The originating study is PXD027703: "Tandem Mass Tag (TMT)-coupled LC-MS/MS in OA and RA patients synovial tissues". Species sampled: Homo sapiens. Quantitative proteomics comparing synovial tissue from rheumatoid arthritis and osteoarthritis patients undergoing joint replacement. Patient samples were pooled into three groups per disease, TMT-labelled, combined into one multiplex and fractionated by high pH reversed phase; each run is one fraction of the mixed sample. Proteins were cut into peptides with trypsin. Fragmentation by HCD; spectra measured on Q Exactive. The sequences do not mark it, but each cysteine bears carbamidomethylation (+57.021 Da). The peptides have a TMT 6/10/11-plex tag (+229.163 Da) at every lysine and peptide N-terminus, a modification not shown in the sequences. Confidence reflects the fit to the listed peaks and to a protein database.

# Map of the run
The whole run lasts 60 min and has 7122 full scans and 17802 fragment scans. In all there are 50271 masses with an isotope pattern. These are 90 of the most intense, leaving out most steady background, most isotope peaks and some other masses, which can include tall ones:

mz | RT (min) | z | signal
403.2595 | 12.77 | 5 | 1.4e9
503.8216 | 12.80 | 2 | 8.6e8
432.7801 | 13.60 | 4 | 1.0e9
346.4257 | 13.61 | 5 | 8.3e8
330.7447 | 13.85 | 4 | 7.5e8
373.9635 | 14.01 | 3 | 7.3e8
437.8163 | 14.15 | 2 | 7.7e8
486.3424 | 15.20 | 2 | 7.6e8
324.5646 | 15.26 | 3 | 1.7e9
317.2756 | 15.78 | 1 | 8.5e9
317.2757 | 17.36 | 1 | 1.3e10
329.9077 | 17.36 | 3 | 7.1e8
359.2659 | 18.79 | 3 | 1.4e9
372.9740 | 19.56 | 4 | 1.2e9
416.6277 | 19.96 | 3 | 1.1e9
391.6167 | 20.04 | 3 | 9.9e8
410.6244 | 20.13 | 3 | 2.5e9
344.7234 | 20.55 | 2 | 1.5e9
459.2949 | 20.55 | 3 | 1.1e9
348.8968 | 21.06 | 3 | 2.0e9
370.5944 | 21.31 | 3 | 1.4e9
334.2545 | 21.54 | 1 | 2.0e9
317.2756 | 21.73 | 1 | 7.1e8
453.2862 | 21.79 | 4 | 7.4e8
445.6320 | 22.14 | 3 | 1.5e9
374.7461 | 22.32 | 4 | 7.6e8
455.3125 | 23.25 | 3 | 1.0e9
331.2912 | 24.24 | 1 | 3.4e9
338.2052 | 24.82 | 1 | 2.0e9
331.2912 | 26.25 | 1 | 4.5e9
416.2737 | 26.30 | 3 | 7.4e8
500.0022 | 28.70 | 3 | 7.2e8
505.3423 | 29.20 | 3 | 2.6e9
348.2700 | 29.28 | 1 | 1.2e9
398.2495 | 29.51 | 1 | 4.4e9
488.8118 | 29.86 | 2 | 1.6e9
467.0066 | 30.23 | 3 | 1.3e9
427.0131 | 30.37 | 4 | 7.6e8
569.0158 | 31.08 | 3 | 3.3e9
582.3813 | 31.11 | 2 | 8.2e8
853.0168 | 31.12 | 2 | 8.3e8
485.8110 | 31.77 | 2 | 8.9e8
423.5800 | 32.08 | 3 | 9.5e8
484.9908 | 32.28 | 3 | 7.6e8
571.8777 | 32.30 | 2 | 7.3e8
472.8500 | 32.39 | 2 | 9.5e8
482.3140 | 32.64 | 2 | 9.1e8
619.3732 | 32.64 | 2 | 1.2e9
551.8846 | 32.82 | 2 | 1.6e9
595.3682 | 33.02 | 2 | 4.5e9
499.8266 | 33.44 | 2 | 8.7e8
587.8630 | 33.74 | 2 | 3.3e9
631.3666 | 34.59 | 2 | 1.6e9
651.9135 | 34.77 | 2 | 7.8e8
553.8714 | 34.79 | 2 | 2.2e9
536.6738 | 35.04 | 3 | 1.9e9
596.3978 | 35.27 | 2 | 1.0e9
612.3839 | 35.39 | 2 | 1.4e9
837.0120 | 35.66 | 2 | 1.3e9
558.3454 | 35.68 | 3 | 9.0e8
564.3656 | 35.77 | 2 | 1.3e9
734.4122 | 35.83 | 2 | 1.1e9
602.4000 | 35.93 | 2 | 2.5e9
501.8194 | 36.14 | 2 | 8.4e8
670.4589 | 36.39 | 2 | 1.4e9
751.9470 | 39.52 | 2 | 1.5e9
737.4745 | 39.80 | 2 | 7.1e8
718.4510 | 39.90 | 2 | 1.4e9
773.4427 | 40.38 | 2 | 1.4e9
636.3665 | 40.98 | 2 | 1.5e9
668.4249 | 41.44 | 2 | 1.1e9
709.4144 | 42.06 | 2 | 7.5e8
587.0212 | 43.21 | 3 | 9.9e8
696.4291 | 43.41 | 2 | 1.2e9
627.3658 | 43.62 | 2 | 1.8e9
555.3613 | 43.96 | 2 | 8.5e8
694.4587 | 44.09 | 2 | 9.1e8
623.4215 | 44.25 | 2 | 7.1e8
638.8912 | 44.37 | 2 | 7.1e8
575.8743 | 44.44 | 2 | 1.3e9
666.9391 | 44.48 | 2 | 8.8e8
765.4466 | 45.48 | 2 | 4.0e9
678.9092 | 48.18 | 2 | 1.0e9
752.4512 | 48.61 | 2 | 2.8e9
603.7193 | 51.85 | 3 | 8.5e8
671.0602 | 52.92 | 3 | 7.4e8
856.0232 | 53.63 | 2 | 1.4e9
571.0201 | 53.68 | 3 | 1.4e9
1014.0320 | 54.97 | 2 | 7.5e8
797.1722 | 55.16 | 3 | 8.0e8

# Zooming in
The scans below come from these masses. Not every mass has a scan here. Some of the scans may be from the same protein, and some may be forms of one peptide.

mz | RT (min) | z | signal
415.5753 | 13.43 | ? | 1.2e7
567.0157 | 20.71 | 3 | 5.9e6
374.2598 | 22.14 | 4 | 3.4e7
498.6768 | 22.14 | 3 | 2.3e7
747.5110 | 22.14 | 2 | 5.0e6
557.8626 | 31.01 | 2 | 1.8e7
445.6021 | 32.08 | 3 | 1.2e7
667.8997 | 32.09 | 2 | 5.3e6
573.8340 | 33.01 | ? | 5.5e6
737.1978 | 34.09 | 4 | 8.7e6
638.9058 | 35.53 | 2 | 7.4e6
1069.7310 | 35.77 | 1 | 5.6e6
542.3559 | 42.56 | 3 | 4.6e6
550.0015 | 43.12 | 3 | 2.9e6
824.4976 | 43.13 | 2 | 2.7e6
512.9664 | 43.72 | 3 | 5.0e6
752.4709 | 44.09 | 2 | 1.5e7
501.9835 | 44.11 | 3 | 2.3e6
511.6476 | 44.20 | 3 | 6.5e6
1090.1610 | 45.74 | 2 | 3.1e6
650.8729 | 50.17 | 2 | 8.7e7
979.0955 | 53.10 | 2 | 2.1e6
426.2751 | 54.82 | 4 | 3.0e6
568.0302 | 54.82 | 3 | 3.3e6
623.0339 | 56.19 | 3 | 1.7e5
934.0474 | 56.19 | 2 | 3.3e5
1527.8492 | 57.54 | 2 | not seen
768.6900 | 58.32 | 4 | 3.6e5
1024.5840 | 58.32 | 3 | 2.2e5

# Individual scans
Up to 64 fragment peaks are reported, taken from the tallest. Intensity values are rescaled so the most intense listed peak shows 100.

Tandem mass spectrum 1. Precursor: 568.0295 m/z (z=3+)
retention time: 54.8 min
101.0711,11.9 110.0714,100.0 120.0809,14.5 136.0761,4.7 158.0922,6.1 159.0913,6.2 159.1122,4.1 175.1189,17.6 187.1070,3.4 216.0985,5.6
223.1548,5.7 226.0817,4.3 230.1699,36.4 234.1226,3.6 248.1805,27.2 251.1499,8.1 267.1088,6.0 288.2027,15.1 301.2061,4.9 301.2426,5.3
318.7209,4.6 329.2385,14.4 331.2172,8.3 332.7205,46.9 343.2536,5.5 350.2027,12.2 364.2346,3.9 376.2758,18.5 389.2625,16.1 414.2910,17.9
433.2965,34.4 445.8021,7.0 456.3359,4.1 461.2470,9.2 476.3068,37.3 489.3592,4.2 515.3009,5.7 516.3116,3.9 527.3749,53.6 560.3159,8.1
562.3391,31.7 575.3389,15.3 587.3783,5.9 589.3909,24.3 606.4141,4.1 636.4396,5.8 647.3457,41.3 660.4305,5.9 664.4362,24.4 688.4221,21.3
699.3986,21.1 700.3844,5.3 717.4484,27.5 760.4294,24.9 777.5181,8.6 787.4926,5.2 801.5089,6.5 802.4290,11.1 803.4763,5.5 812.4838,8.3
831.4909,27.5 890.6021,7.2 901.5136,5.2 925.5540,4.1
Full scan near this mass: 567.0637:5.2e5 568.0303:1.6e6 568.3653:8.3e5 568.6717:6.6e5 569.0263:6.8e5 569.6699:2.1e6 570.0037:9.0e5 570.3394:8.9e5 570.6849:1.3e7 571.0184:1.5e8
Matched peaks:
  376.2758 y1 +K
  433.2965 y2 +G
  562.3391 y3 +E
  699.3986 y4 +H
  350.2027 y4(2+)
  812.4838 y5 +L
  301.2061 b1 +A
  414.2910 b2 +L
  527.3749 b3 +L
  664.4362 b4 +H
  332.7205 b4(2+)
  777.5181 b5 +L
  389.2625 b5(2+)
  890.6021 b6 +L
  445.8021 b6(2+)
  636.4396 a4
  223.1548 internal LH-CO
  251.1499 internal LH
  267.1088 internal HE
  364.2346 internal LLH
  110.0714 immonium H
  230.1699 tag ion
Leading candidate: ALLHLLLHEGK
Posterior probability: 0.99
From: Complement C4-A (C4A, P0C0L4) (or a close relative)

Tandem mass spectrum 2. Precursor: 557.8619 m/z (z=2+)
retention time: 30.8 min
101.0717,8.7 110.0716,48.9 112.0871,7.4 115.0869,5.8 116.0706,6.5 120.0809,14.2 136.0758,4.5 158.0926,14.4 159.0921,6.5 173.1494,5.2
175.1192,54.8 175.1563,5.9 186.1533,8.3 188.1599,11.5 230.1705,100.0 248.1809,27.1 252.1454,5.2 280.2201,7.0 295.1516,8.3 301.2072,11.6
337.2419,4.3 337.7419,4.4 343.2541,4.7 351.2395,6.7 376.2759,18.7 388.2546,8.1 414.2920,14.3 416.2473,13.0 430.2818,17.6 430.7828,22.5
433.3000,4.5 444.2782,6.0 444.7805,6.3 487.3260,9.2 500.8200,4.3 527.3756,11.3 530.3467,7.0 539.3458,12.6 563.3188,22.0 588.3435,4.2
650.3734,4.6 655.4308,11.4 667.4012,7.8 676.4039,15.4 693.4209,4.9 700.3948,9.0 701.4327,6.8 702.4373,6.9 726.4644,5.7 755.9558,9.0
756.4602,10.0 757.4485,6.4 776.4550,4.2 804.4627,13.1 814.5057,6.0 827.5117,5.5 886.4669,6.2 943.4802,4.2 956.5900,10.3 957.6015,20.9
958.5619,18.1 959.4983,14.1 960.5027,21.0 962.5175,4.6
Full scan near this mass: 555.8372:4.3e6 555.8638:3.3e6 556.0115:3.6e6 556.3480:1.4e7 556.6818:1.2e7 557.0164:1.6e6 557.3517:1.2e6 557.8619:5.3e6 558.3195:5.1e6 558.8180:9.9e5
Matched peaks:
  175.1192 y1 +R
  588.3435 y5
  701.4327 y6 +L
  814.5057 y7 +I
  301.2072 b1 +A
  414.2920 b2 +I
  527.3756 b3 +L
  655.4308 b4 +Q
  726.4644 b5 +A
  827.5117 b6 +T
  158.0926 y1-NH3
  101.0717 immonium Q
  112.0871 immonium R-NH3
  230.1705 tag ion
Leading candidate: AILQATLR
Posterior probability: 0.99
From: Aminoacyl tRNA synthase complex-interacting multifunctional protein 1 (AIMP1, Q12904)

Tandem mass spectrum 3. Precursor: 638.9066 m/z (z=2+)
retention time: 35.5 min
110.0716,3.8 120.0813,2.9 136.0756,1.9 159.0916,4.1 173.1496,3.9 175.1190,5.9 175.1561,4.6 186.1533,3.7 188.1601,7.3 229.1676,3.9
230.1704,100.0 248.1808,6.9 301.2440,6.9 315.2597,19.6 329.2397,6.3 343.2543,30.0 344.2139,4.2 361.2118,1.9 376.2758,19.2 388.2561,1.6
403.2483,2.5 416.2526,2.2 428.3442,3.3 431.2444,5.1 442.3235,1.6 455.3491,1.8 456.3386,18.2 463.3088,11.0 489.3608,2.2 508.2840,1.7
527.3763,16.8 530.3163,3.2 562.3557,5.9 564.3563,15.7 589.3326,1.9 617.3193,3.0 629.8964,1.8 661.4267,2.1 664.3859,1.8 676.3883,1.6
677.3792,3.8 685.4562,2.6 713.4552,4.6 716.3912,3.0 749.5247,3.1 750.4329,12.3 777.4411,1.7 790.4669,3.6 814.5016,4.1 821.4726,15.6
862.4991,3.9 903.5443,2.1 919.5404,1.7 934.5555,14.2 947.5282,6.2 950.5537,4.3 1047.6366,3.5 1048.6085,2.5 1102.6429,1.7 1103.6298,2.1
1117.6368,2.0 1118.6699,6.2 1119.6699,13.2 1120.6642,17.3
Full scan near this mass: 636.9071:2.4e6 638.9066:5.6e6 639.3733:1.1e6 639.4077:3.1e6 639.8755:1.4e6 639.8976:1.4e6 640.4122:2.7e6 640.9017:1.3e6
Matched peaks:
  376.2758 y1 +K
  463.3088 y2 +S
  564.3563 y3 +T
  750.4329 y4 +W
  821.4726 y5 +A
  934.5555 y6 +I
  343.2543 b1 +I
  456.3386 b2 +I
  527.3763 b3 +A
  713.4552 b4 +W
  814.5016 b5 +T
  315.2597 a1
  428.3442 a2
  685.4562 a4
  629.8964 precursor-H2O(2+)
  159.0916 immonium W
  230.1704 tag ion
Leading candidate: IIAWTSK
Posterior probability: 0.99
From: SLAM family member 5 (CD84, Q9UIB8)

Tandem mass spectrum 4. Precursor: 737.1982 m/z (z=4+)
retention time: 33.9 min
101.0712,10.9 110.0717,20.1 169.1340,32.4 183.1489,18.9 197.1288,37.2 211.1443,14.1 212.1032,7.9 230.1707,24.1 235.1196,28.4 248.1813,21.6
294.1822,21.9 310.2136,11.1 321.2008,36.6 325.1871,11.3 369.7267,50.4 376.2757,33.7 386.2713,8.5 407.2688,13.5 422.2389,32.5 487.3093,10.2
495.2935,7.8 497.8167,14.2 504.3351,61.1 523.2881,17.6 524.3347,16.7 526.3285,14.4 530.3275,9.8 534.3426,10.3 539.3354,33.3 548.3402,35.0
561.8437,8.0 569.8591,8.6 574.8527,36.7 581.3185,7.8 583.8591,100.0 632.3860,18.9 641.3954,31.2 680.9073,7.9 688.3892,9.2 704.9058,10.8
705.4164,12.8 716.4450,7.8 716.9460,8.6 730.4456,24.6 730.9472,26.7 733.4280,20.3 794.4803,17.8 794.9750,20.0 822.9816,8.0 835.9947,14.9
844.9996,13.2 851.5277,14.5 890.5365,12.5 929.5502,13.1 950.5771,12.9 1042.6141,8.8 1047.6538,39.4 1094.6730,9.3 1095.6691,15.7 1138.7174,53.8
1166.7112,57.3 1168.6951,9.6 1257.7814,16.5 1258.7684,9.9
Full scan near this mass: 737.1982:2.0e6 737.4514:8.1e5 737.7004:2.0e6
Matched peaks:
  376.2757 y1 +K
  504.3351 y2 +Q
  641.3954 y3 +H
  321.2008 y3(2+)
  369.7267 y4(2+) +P
  851.5277 y5 +I
  1047.6538 y7 +PV
  524.3347 y7(2+)
  1257.7814 y9 +PL
  890.5365 y14(2+)
  386.2713 b1 +R
  497.8167 b7(2+)
  1095.6691 b8 +T
  548.3402 b8(2+)
  1166.7112 b9 +A
  583.8591 b9(2+)
  632.3860 b10(2+) +P
  680.9073 b11(2+) +P
  730.4456 b12(2+) +V
  794.4803 b13(2+) +Q
  844.9996 b14(2+) +T
  487.3093 y2-NH3
  539.3354 b8-H2O(2+)
  574.8527 b9-H2O(2+)
  835.9947 b14-H2O(2+)
  1138.7174 a9
  169.1340 internal PV-CO
  183.1489 internal PI-CO
  197.1288 internal PV
  211.1443 internal PI
  235.1196 internal PH
  294.1822 internal PPV
  310.2136 internal LPV
  325.1871 internal PVQ
  407.2688 internal PLPV
  422.2389 internal PPVQ
  523.2881 internal PPVQT
  101.0712 immonium Q
  110.0717 immonium H
  230.1707 tag ion
  730.9472 b12(2+) M+1
  794.9750 b13(2+) M+1
Leading candidate: RPIPISTTAPPVQTPLPVIPHQK
Posterior probability: 0.99
From: LIM domain-binding protein 3 (LDB3, O75112)

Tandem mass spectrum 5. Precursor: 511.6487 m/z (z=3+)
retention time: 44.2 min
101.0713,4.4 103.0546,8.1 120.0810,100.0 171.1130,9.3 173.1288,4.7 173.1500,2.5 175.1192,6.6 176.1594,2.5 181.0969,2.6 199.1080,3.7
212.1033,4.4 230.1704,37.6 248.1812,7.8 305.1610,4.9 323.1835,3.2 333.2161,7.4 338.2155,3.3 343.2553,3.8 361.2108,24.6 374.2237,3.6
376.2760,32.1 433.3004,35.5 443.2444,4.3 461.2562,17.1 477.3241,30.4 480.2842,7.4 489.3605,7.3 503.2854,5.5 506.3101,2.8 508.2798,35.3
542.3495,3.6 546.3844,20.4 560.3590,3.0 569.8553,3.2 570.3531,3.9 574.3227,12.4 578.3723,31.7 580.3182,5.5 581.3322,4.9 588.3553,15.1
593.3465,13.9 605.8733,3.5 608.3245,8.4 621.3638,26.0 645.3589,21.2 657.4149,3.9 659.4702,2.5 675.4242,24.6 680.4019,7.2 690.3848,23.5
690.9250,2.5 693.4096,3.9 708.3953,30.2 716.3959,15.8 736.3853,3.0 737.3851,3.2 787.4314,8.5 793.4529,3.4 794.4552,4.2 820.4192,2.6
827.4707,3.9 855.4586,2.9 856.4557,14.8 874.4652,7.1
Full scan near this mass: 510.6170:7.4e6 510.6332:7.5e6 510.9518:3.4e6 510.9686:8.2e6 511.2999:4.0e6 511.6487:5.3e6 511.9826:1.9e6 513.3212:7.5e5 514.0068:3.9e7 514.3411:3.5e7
Matched peaks:
  376.2760 y1 +K
  433.3004 y2 +G
  546.3844 y3 +L
  659.4702 y4 +I
  343.2553 b1 +L
  503.2854 b2 +C
  574.3227 b3 +A
  645.3589 b4 +A
  716.3959 b5 +A
  787.4314 b6 +A
  874.4652 b7 +S
  856.4557 b7-H2O
  230.1704 tag ion
Leading candidate: LCAAAASILGK
Posterior probability: 0.99
From: D-dopachrome decarboxylase (DDT, P30046) (or a close relative)

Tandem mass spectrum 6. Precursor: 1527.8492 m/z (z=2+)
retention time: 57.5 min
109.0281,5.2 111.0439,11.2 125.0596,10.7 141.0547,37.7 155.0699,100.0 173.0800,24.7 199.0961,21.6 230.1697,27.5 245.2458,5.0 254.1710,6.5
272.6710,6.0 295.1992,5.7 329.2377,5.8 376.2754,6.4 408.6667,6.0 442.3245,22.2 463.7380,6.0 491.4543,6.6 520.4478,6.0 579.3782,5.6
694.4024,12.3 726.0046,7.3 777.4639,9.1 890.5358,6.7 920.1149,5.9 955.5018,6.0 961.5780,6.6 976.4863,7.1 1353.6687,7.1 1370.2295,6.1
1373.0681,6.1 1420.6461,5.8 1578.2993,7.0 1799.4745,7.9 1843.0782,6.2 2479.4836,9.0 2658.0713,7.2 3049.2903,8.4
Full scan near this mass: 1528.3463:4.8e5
Matched peaks:
  376.2754 y1 +K
  777.4639 y5
  890.5358 y6 +I
  961.5780 y7 +A
  329.2377 b1 +V
  442.3245 b2 +I
  579.3782 b3 +H
  694.4024 b4 +D
  955.5018 b6 +NF
  230.1697 tag ion
Leading candidate: VIHDNFGIVEGLMTTVHAITATQK with an M+1 precursor
Posterior probability: 0.90
From: Glyceraldehyde-3-phosphate dehydrogenase (GAPDH, P04406)

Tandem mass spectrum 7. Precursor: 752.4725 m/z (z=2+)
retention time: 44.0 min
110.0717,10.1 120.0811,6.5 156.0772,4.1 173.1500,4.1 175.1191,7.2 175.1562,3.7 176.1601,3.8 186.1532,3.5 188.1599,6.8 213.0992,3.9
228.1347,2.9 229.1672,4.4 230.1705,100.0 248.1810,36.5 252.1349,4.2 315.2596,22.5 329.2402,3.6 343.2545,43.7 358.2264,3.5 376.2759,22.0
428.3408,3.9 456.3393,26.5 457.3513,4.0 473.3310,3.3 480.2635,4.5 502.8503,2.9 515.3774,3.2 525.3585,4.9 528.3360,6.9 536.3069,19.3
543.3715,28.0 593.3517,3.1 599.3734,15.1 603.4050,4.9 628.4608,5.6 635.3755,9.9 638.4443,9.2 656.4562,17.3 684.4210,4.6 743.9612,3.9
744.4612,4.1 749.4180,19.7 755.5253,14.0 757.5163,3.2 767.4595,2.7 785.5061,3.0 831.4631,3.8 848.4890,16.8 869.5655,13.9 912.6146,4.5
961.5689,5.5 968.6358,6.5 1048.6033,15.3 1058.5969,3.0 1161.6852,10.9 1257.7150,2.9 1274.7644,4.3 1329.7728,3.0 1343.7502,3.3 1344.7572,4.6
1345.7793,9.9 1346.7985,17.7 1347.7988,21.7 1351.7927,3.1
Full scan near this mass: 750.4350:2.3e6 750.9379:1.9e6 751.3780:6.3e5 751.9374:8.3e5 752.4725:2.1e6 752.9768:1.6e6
Matched peaks:
  376.2759 y1 +K
  536.3069 y2 +C
  635.3755 y3 +V
  749.4180 y4 +N
  848.4890 y5 +V
  961.5689 y6 +I
  1048.6033 y7 +S
  1161.6852 y8 +L
  343.2545 b1 +L
  456.3393 b2 +L
  543.3715 b3 +S
  656.4562 b4 +I
  755.5253 b5 +V
  869.5655 b6 +N
  968.6358 b7 +V
  831.4631 y5-NH3
  525.3585 b3-H2O
  638.4443 b4-H2O
  315.2596 a1
  428.3408 a2
  515.3774 a3
  628.4608 a4
  743.9612 precursor-NH3(2+)
  230.1705 tag ion
  744.4612 precursor-NH3(2+) M+1
Leading candidate: LLSIVNVCK
Posterior probability: 0.99
From: Exocyst complex component 1 (EXOC1, Q9NV70)

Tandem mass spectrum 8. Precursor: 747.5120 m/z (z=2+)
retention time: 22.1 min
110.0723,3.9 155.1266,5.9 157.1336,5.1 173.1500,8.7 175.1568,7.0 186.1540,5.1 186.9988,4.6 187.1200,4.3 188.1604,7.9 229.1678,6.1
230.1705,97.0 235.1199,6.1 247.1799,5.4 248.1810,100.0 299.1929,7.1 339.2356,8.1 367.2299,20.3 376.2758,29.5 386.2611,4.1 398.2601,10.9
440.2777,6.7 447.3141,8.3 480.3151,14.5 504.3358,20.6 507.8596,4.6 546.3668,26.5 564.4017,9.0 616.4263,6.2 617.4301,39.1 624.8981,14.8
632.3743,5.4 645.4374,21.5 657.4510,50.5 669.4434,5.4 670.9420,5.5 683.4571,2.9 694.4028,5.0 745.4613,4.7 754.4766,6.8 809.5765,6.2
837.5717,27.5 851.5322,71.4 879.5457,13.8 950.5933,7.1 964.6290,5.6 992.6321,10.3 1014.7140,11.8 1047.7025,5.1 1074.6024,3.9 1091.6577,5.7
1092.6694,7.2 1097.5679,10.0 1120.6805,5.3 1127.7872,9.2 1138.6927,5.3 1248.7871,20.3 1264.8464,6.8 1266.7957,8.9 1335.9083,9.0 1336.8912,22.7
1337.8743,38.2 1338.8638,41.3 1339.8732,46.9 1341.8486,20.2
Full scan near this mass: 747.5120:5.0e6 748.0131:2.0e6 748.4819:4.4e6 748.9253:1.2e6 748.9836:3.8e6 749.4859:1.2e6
Matched peaks:
  376.2758 y1 +K
  447.3141 y2 +A
  657.4510 y4 +PL
  1014.7140 y5 +K
  507.8596 y5(2+)
  1127.7872 y6 +L
  564.4017 y6(2+)
  367.2299 b1 +H
  480.3151 b2 +L
  837.5717 b3 +K
  1047.7025 b5 +PL
  339.2356 a1
  809.5765 a3
  110.0723 immonium H
  230.1705 tag ion
Leading candidate: HLKPLAK
Posterior probability: 0.95
From: Thyroxine-binding globulin (SERPINA7, P05543)

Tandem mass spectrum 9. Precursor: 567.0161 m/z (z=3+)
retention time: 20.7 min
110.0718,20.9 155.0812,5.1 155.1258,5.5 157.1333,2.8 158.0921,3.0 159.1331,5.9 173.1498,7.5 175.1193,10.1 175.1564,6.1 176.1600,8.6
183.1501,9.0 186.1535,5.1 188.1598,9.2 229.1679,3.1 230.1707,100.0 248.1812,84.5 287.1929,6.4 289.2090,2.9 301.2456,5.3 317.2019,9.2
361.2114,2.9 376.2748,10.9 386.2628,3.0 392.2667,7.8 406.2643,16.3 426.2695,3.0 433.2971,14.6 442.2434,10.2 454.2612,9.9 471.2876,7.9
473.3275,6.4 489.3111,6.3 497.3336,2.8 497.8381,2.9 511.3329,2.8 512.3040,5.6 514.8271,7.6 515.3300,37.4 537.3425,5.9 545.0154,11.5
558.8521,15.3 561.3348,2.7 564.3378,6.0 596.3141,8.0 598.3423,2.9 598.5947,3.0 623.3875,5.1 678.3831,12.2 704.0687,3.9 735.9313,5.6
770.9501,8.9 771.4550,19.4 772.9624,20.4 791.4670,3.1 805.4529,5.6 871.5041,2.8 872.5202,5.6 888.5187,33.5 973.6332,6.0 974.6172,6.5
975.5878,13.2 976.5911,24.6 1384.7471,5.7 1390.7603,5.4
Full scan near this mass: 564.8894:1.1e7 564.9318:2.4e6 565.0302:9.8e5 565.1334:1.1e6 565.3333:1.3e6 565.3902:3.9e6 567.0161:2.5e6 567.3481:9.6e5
Matched peaks:
  376.2748 y1 +K
  433.2971 y2 +G
  564.3378 y3 +M
  678.3831 y4 +N
  791.4670 y5 +L
  888.5187 y6 +P
  623.3875 y7(2+) +K
  317.2019 b1 +S
  454.2612 b2 +H
  406.2643 b3(2+) +K
  511.3329 b5(2+) +PL
  871.5041 y6-NH3
  289.2090 a1
  426.2695 a2
  561.3348 precursor-NH3(3+)
  110.0718 immonium H
  230.1707 tag ion
Leading candidate: SHKPLNMGK
Posterior probability: 0.99
From: Complement C4-A (C4A, P0C0L4) (or a close relative)

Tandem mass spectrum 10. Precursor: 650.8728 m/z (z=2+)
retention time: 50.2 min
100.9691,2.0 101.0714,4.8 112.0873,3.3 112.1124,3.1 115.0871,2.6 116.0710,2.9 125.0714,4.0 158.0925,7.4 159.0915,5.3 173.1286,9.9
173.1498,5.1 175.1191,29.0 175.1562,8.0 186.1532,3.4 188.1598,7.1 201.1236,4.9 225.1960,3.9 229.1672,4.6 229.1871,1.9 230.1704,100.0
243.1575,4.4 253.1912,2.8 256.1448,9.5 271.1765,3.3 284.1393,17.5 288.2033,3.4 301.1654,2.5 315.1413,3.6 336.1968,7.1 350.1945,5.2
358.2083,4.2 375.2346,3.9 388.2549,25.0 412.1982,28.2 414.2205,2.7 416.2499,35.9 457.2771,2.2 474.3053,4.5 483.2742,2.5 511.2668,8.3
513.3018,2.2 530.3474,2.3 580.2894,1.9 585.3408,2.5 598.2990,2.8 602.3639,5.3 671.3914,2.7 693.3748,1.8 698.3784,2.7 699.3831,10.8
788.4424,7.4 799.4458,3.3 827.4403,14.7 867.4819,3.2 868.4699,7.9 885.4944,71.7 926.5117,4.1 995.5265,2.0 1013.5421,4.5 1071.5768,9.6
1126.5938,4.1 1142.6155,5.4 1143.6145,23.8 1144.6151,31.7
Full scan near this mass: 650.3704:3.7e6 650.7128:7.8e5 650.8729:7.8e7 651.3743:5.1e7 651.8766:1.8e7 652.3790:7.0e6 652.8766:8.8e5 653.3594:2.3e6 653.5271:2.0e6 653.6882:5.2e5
Matched peaks:
  175.1191 y1 +R
  288.2033 y2 +L
  375.2346 y3 +S
  474.3053 y4 +V
  602.3639 y5 +Q
  788.4424 y6 +W
  885.4944 y7 +P
  416.2499 b1 +W
  513.3018 b2 +P
  699.3831 b3 +W
  827.4403 b4 +Q
  926.5117 b5 +V
  1013.5421 b6 +S
  158.0925 y1-NH3
  271.1765 y2-NH3
  358.2083 y3-NH3
  457.2771 y4-NH3
  585.3408 y5-NH3
  867.4819 y7-H2O
  868.4699 y7-NH3
  995.5265 b6-H2O
  388.2549 a1
  671.3914 a3
  799.4458 a4
  173.1286 internal SL-CO
  201.1236 internal SL
  256.1448 internal PW-CO
  284.1393 internal PW
  412.1982 internal PWQ
  511.2668 internal PWQV
  598.2990 internal PWQVS
  101.0714 immonium Q
  112.0873 immonium R-NH3
  159.0915 immonium W
  230.1704 tag ion
Leading candidate: WPWQVSLR
Posterior probability: 0.99
From: Plasminogen (PLG, P00747) (or a close relative)

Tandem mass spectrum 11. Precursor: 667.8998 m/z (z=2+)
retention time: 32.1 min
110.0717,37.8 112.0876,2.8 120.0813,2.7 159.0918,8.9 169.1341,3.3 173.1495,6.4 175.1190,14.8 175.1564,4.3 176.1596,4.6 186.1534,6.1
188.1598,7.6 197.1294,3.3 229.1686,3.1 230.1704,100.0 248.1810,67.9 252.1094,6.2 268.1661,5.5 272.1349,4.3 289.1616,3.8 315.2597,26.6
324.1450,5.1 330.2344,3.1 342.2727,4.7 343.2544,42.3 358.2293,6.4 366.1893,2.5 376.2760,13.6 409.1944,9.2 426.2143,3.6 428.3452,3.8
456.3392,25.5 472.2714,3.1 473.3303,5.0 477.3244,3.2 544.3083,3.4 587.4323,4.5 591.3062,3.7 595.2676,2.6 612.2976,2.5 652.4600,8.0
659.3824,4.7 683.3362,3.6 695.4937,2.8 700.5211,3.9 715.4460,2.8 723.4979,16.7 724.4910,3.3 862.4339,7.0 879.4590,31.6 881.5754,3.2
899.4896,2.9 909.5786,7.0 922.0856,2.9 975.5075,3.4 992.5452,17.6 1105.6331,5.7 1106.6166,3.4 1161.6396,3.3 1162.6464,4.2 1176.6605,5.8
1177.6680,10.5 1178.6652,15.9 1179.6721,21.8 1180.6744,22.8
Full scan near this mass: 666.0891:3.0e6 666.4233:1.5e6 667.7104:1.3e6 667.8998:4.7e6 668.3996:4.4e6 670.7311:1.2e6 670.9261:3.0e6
Matched peaks:
  175.1190 y1 +R
  289.1616 y2 +N
  612.2976 y4 +WH
  683.3362 y5 +A
  879.4590 y7 +PV
  992.5452 y8 +L
  343.2544 b1 +I
  456.3392 b2 +L
  652.4600 b4 +PV
  723.4979 b5 +A
  909.5786 b6 +W
  272.1349 y2-NH3
  409.1944 y3-NH3
  595.2676 y4-NH3
  862.4339 y7-NH3
  975.5075 y8-NH3
  315.2597 a1
  428.3452 a2
  881.5754 a6
  659.3824 precursor-NH3(2+)
  169.1341 internal PV-CO
  197.1294 internal PV
  252.1094 internal HN
  268.1661 internal PVA
  324.1450 internal WH
  591.3062 internal PVAWH
  110.0717 immonium H
  112.0876 immonium R-NH3
  159.0918 immonium W
  230.1704 tag ion
Leading candidate: ILPVAWHNR
Posterior probability: 0.99
From: Lactadherin (MFGE8, Q08431)

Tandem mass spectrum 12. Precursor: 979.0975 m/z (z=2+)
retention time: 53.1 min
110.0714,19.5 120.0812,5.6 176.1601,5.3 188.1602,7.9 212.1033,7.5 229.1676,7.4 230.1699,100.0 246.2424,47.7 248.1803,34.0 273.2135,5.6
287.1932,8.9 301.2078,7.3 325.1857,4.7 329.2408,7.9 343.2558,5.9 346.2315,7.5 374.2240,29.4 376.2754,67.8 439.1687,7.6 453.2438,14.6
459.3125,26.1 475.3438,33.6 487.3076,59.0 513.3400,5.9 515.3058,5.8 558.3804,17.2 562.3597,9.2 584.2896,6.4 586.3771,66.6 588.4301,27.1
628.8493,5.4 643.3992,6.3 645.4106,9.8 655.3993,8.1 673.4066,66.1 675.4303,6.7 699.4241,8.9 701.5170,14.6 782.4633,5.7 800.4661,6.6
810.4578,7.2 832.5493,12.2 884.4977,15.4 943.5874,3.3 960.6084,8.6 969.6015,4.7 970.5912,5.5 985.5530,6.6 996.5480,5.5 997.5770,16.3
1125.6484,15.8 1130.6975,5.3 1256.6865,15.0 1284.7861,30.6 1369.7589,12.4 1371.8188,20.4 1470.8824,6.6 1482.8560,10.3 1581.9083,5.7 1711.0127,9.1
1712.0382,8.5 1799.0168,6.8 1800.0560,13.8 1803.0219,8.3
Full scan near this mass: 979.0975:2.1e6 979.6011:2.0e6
Matched peaks:
  376.2754 y1 +K
  475.3438 y2 +V
  588.4301 y3 +L
  701.5170 y4 +L
  832.5493 y5 +M
  960.6084 y6 +Q
  1130.6975 y8 +GL
  1284.7861 y10 +PG
  1371.8188 y11 +S
  1470.8824 y12 +V
  287.1932 b1 +G
  374.2240 b2 +S
  487.3076 b3 +L
  586.3771 b4 +V
  673.4066 b5 +S
  884.4977 b8 +PGG
  997.5770 b9 +L
  1125.6484 b10 +Q
  1256.6865 b11 +M
  1369.7589 b12 +L
  1482.8560 b13 +L
  1581.9083 b14 +V
  943.5874 y6-NH3
  655.3993 b5-H2O
  346.2315 a2
  459.3125 a3
  558.3804 a4
  645.4106 a5
  970.5912 precursor-NH3(2+)
  212.1033 internal PGG
  325.1857 internal PGGL
  453.2438 internal PGGLQ
  584.2896 internal PGGLQM
  230.1699 tag ion
Leading candidate: GSLVSPGGLQMLLVK
Posterior probability: 0.99
From: Protein mono-ADP-ribosyltransferase PARP14 (PARP14, Q460N5)

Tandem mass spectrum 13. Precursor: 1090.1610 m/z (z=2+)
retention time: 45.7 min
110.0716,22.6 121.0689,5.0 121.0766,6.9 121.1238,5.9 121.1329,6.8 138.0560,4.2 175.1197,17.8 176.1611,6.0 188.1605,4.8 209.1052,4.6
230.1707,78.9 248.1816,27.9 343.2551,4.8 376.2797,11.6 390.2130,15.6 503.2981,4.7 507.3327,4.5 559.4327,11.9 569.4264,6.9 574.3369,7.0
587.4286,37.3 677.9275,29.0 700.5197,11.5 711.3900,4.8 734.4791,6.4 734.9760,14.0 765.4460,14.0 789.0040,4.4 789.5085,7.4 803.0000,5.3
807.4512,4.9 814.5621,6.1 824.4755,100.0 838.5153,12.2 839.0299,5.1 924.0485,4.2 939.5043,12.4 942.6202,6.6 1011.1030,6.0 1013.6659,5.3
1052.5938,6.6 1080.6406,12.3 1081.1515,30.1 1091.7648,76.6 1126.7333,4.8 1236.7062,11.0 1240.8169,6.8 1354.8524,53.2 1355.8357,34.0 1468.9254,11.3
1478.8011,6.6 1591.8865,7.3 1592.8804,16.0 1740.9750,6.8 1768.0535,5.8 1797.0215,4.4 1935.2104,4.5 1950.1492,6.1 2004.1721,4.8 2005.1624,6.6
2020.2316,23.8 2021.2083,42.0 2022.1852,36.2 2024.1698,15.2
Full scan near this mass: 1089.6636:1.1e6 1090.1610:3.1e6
Matched peaks:
  175.1197 y1 +R
  390.2130 y4 +GSA
  503.2981 y5 +L
  574.3369 y6 +A
  711.3900 y7 +H
  824.4755 y8 +L
  939.5043 y9 +D
  1052.5938 y10 +L
  1236.7062 y12 +AL
  1478.8011 y14 +NQ
  1591.8865 y15 +L
  587.4286 b1 +K
  700.5197 b2 +L
  814.5621 b3 +N
  942.6202 b4 +Q
  1013.6659 b5 +A
  1126.7333 b6 +L
  1354.8524 b8 +LD
  677.9275 b8(2+)
  734.4791 b9(2+) +L
  803.0000 b10(2+) +H
  838.5153 b11(2+) +A
  2004.1721 b15
  807.4512 y8-NH3
  559.4327 a1
  1080.6406 precursor-H2O(2+)
  1081.1515 precursor-NH3(2+)
  209.1052 internal HA
  110.0716 immonium H
  230.1707 tag ion
  734.9760 b9(2+) M+1
  1592.8804 y15 M+1
  2005.1624 b15 M+1
Leading candidate: KLNQALLDLHALGSAR with an M+1 precursor
Posterior probability: 0.99
From: Ferritin light chain (FTL, P02792)

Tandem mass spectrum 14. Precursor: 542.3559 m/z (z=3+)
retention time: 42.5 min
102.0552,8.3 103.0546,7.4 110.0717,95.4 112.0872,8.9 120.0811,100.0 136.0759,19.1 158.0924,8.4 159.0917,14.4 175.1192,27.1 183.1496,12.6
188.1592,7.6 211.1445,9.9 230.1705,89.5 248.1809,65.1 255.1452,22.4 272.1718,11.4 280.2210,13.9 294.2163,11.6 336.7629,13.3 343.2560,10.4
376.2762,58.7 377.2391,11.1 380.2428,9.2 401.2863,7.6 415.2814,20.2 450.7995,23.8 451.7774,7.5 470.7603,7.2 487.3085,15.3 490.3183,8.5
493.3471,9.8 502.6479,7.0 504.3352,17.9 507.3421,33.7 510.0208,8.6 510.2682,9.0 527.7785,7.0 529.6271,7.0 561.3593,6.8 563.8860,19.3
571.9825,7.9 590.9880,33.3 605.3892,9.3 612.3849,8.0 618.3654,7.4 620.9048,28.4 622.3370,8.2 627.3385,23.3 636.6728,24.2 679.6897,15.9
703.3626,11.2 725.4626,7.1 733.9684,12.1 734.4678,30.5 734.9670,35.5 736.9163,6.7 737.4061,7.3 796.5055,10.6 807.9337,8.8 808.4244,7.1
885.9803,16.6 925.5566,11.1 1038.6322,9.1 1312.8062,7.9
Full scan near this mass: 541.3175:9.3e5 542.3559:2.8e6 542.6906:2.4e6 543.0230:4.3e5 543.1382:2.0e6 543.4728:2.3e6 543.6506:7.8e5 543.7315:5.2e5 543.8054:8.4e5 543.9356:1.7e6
Matched peaks:
  175.1192 y1 +R
  272.1718 y2 +P
  612.3849 y5 +LNL
  725.4626 y6 +L
  796.5055 y7 +A
  1038.6322 y9 +IE
  294.2163 b1(2+) +K
  415.2814 b3(2+) +IE
  450.7995 b4(2+) +A
  507.3421 b5(2+) +L
  563.8860 b6(2+) +L
  620.9048 b7(2+) +N
  158.0924 y1-NH3
  255.1452 y2-NH3
  102.0552 immonium E
  112.0872 immonium R-NH3
  230.1705 tag ion
Leading candidate: KIEALLNLPR
Posterior probability: 0.99
From: Complex I assembly factor TIMMDC1, mitochondrial (TIMMDC1, Q9NPL8)

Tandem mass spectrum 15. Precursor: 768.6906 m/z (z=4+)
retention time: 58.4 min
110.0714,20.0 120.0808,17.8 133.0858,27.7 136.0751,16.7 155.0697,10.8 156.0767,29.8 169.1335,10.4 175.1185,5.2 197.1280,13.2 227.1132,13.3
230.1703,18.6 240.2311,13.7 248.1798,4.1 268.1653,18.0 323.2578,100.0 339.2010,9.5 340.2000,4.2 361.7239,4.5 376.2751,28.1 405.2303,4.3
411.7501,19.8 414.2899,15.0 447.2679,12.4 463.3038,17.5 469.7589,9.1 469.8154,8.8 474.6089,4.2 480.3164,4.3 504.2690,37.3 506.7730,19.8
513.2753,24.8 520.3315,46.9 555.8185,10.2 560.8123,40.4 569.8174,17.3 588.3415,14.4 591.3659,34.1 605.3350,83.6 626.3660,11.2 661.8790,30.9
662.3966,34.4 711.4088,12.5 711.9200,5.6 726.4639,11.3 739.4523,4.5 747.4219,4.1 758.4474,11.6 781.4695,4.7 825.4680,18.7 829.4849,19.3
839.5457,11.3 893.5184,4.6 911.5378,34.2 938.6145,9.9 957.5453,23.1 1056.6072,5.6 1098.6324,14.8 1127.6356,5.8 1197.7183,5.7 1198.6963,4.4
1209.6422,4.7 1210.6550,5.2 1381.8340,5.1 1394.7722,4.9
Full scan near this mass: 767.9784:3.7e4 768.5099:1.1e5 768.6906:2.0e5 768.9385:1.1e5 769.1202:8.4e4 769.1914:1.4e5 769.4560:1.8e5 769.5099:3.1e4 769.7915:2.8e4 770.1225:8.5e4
Matched peaks:
  376.2751 y1 +K
  463.3038 y2 +S
  520.3315 y3 +G
  591.3659 y4 +A
  662.3966 y5 +A
  825.4680 y6 +Y
  555.8185 y9(2+) +TAL
  480.3164 b2 +LH
  361.7239 b4(2+) +LE
  469.7589 b6(2+) +TD
  513.2753 b7(2+) +S
  569.8174 b8(2+) +L
  605.3350 b9(2+) +A
  661.8790 b10(2+) +L
  711.4088 b11(2+) +V
  504.2690 b7-H2O(2+)
  560.8123 b8-H2O(2+)
  110.0714 immonium H
  136.0751 immonium Y
  230.1703 tag ion
Leading candidate: LHLETDSLALVALGALDTALYAAGSK
Posterior probability: 0.99
From: Complement C4-A (C4A, P0C0L4) (or a close relative)

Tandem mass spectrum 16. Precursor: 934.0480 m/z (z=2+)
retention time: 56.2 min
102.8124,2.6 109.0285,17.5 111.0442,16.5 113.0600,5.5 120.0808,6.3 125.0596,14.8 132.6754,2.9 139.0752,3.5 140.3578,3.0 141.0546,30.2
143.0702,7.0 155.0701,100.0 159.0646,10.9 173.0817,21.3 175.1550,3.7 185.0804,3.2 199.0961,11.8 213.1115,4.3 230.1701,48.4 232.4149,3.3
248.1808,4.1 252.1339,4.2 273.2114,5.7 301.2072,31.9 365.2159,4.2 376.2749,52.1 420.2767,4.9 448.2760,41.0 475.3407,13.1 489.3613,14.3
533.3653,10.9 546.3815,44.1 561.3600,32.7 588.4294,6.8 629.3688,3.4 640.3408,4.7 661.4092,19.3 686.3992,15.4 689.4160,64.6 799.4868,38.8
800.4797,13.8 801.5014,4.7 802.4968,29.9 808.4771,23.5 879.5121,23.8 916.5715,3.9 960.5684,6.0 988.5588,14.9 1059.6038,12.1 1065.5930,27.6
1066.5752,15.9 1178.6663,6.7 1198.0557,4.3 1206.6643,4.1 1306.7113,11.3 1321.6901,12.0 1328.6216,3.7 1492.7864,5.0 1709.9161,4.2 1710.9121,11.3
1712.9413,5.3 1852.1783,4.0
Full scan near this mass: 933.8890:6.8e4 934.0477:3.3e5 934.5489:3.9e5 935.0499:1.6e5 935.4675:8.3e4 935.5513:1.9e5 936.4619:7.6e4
Matched peaks:
  376.2749 y1 +K
  475.3407 y2 +V
  546.3815 y3 +A
  661.4092 y4 +D
  808.4771 y5 +F
  879.5121 y6 +A
  1065.5930 y7 +W
  1178.6663 y8 +L
  1306.7113 y9 +Q
  301.2072 b1 +A
  448.2760 b2 +F
  561.3600 b3 +I
  689.4160 b4 +Q
  802.4968 b5 +L
  1059.6038 b7 +WA
  1206.6643 b8 +F
  1321.6901 b9 +D
  273.2114 a1
  420.2767 a2
  533.3653 a3
  120.0808 immonium F
  230.1701 tag ion
Leading candidate: AFIQLWAFDAVK
Posterior probability: 0.99
From: Protein AMBP (AMBP, P02760)

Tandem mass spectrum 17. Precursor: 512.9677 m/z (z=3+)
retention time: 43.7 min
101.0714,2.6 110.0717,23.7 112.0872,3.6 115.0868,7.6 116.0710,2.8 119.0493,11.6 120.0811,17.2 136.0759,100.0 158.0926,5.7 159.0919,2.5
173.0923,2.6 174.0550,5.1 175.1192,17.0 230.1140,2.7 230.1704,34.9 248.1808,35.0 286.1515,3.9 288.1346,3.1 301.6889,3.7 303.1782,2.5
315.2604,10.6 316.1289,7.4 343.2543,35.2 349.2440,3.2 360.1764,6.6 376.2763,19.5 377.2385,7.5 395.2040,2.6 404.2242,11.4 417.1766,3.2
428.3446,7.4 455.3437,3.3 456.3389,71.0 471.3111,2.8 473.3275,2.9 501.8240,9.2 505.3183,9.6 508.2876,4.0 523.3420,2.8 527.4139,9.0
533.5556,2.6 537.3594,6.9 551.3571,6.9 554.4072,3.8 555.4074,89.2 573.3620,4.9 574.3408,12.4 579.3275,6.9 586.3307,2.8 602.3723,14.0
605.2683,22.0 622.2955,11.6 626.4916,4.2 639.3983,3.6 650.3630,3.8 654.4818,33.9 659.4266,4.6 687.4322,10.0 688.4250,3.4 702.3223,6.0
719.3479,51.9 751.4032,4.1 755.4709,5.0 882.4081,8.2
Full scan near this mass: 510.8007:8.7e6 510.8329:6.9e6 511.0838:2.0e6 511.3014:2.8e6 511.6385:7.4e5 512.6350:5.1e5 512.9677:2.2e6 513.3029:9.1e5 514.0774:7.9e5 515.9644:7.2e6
Matched peaks:
  175.1192 y1 +R
  395.2040 y3 +YG
  508.2876 y4 +L
  579.3275 y5 +A
  650.3630 y6 +A
  751.4032 y7 +T
  343.2543 b1 +L
  574.3408 b4 +SSG
  687.4322 b5 +L
  158.0926 y1-NH3
  315.2604 a1
  659.4266 a5
  112.0872 immonium R-NH3
  136.0759 immonium Y
  230.1704 tag ion
Leading candidate: LSSGLVTAALYGR
Posterior probability: 0.90
From: Biotinidase (BTD, P43251)

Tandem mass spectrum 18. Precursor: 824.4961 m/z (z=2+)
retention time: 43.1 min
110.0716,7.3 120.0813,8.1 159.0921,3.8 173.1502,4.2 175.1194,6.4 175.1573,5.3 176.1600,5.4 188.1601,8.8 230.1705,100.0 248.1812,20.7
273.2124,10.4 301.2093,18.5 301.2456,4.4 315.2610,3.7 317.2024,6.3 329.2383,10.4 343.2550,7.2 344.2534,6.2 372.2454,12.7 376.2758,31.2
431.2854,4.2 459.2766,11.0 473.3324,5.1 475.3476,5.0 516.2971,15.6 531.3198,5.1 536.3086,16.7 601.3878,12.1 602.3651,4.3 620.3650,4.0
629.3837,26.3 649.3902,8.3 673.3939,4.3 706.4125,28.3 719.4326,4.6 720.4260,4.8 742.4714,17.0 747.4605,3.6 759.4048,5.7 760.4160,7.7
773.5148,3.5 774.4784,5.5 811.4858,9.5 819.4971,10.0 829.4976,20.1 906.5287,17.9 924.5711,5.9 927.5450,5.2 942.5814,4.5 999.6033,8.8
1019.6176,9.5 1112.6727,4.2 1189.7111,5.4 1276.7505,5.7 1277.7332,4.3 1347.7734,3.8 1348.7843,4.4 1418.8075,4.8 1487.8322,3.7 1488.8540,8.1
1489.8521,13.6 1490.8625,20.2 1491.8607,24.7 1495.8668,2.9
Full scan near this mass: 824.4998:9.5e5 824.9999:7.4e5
Matched peaks:
  376.2758 y1 +K
  536.3086 y2 +C
  649.3902 y3 +L
  706.4125 y4 +G
  819.4971 y5 +I
  906.5287 y6 +S
  1019.6176 y7 +L
  1189.7111 y9 +GL
  1276.7505 y10 +S
  1347.7734 y11 +A
  301.2093 b1 +A
  372.2454 b2 +A
  459.2766 b3 +S
  516.2971 b4 +G
  629.3837 b5 +L
  742.4714 b6 +L
  829.4976 b7 +S
  942.5814 b8 +I
  999.6033 b9 +G
  811.4858 b7-H2O
  924.5711 b8-H2O
  273.2124 a1
  344.2534 a2
  431.2854 a3
  601.3878 a5
  230.1705 tag ion
  1348.7843 y11 M+1
Leading candidate: AASGLLSIGLCK
Posterior probability: 0.99
From: Medium-chain acyl-CoA ligase ACSF2, mitochondrial (ACSF2, Q96CM8)

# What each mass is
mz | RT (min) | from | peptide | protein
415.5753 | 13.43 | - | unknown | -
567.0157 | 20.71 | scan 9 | SHKPLNMGK | C4A (or a close relative)
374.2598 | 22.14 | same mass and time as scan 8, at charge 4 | HLKPLAK | SERPINA7
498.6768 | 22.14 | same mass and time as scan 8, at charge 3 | HLKPLAK | SERPINA7
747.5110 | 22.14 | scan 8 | HLKPLAK | SERPINA7
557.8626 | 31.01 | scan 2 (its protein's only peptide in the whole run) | AILQATLR | AIMP1 (rests on one peptide)
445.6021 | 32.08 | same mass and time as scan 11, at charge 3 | ILPVAWHNR | MFGE8
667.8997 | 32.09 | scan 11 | ILPVAWHNR | MFGE8
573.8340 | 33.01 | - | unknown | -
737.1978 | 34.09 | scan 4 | RPIPISTTAPPVQTPLPVIPHQK | LDB3
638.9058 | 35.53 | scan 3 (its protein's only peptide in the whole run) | IIAWTSK | CD84 (rests on one peptide)
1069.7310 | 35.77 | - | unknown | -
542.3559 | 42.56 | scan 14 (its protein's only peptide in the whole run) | KIEALLNLPR | TIMMDC1 (rests on one peptide)
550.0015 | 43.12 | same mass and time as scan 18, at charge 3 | AASGLLSIGLCK | ACSF2
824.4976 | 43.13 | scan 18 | AASGLLSIGLCK | ACSF2
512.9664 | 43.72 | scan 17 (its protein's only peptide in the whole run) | LSSGLVTAALYGR | BTD (rests on one peptide)
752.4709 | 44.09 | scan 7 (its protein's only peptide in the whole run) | LLSIVNVCK | EXOC1 (rests on one peptide)
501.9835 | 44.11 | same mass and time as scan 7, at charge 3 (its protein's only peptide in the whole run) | LLSIVNVCK | EXOC1 (rests on one peptide)
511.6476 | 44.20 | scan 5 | LCAAAASILGK | DDT (or a close relative)
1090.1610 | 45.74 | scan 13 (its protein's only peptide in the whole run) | KLNQALLDLHALGSAR with an M+1 precursor | FTL (rests on one peptide)
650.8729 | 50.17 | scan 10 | WPWQVSLR | PLG (or a close relative)
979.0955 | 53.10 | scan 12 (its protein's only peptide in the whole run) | GSLVSPGGLQMLLVK | PARP14 (rests on one peptide)
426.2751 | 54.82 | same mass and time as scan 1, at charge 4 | ALLHLLLHEGK | C4A (or a close relative)
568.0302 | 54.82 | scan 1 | ALLHLLLHEGK | C4A (or a close relative)
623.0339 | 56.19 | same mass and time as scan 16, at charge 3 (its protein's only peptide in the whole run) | AFIQLWAFDAVK | AMBP (rests on one peptide)
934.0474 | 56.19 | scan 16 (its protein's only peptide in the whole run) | AFIQLWAFDAVK | AMBP (rests on one peptide)
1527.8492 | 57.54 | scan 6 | VIHDNFGIVEGLMTTVHAITATQK with an M+1 precursor | GAPDH
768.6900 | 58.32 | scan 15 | LHLETDSLALVALGALDTALYAAGSK | C4A (or a close relative)
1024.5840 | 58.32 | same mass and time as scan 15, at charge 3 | LHLETDSLALVALGALDTALYAAGSK | C4A (or a close relative)

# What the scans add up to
- Scans 1, 9 and 15: 3 peptides of Complement C4-A (C4A, P0C0L4). These scans cover residues 589-623 and 1268-1278 of its 1744 residues. Each could also come from a close relative.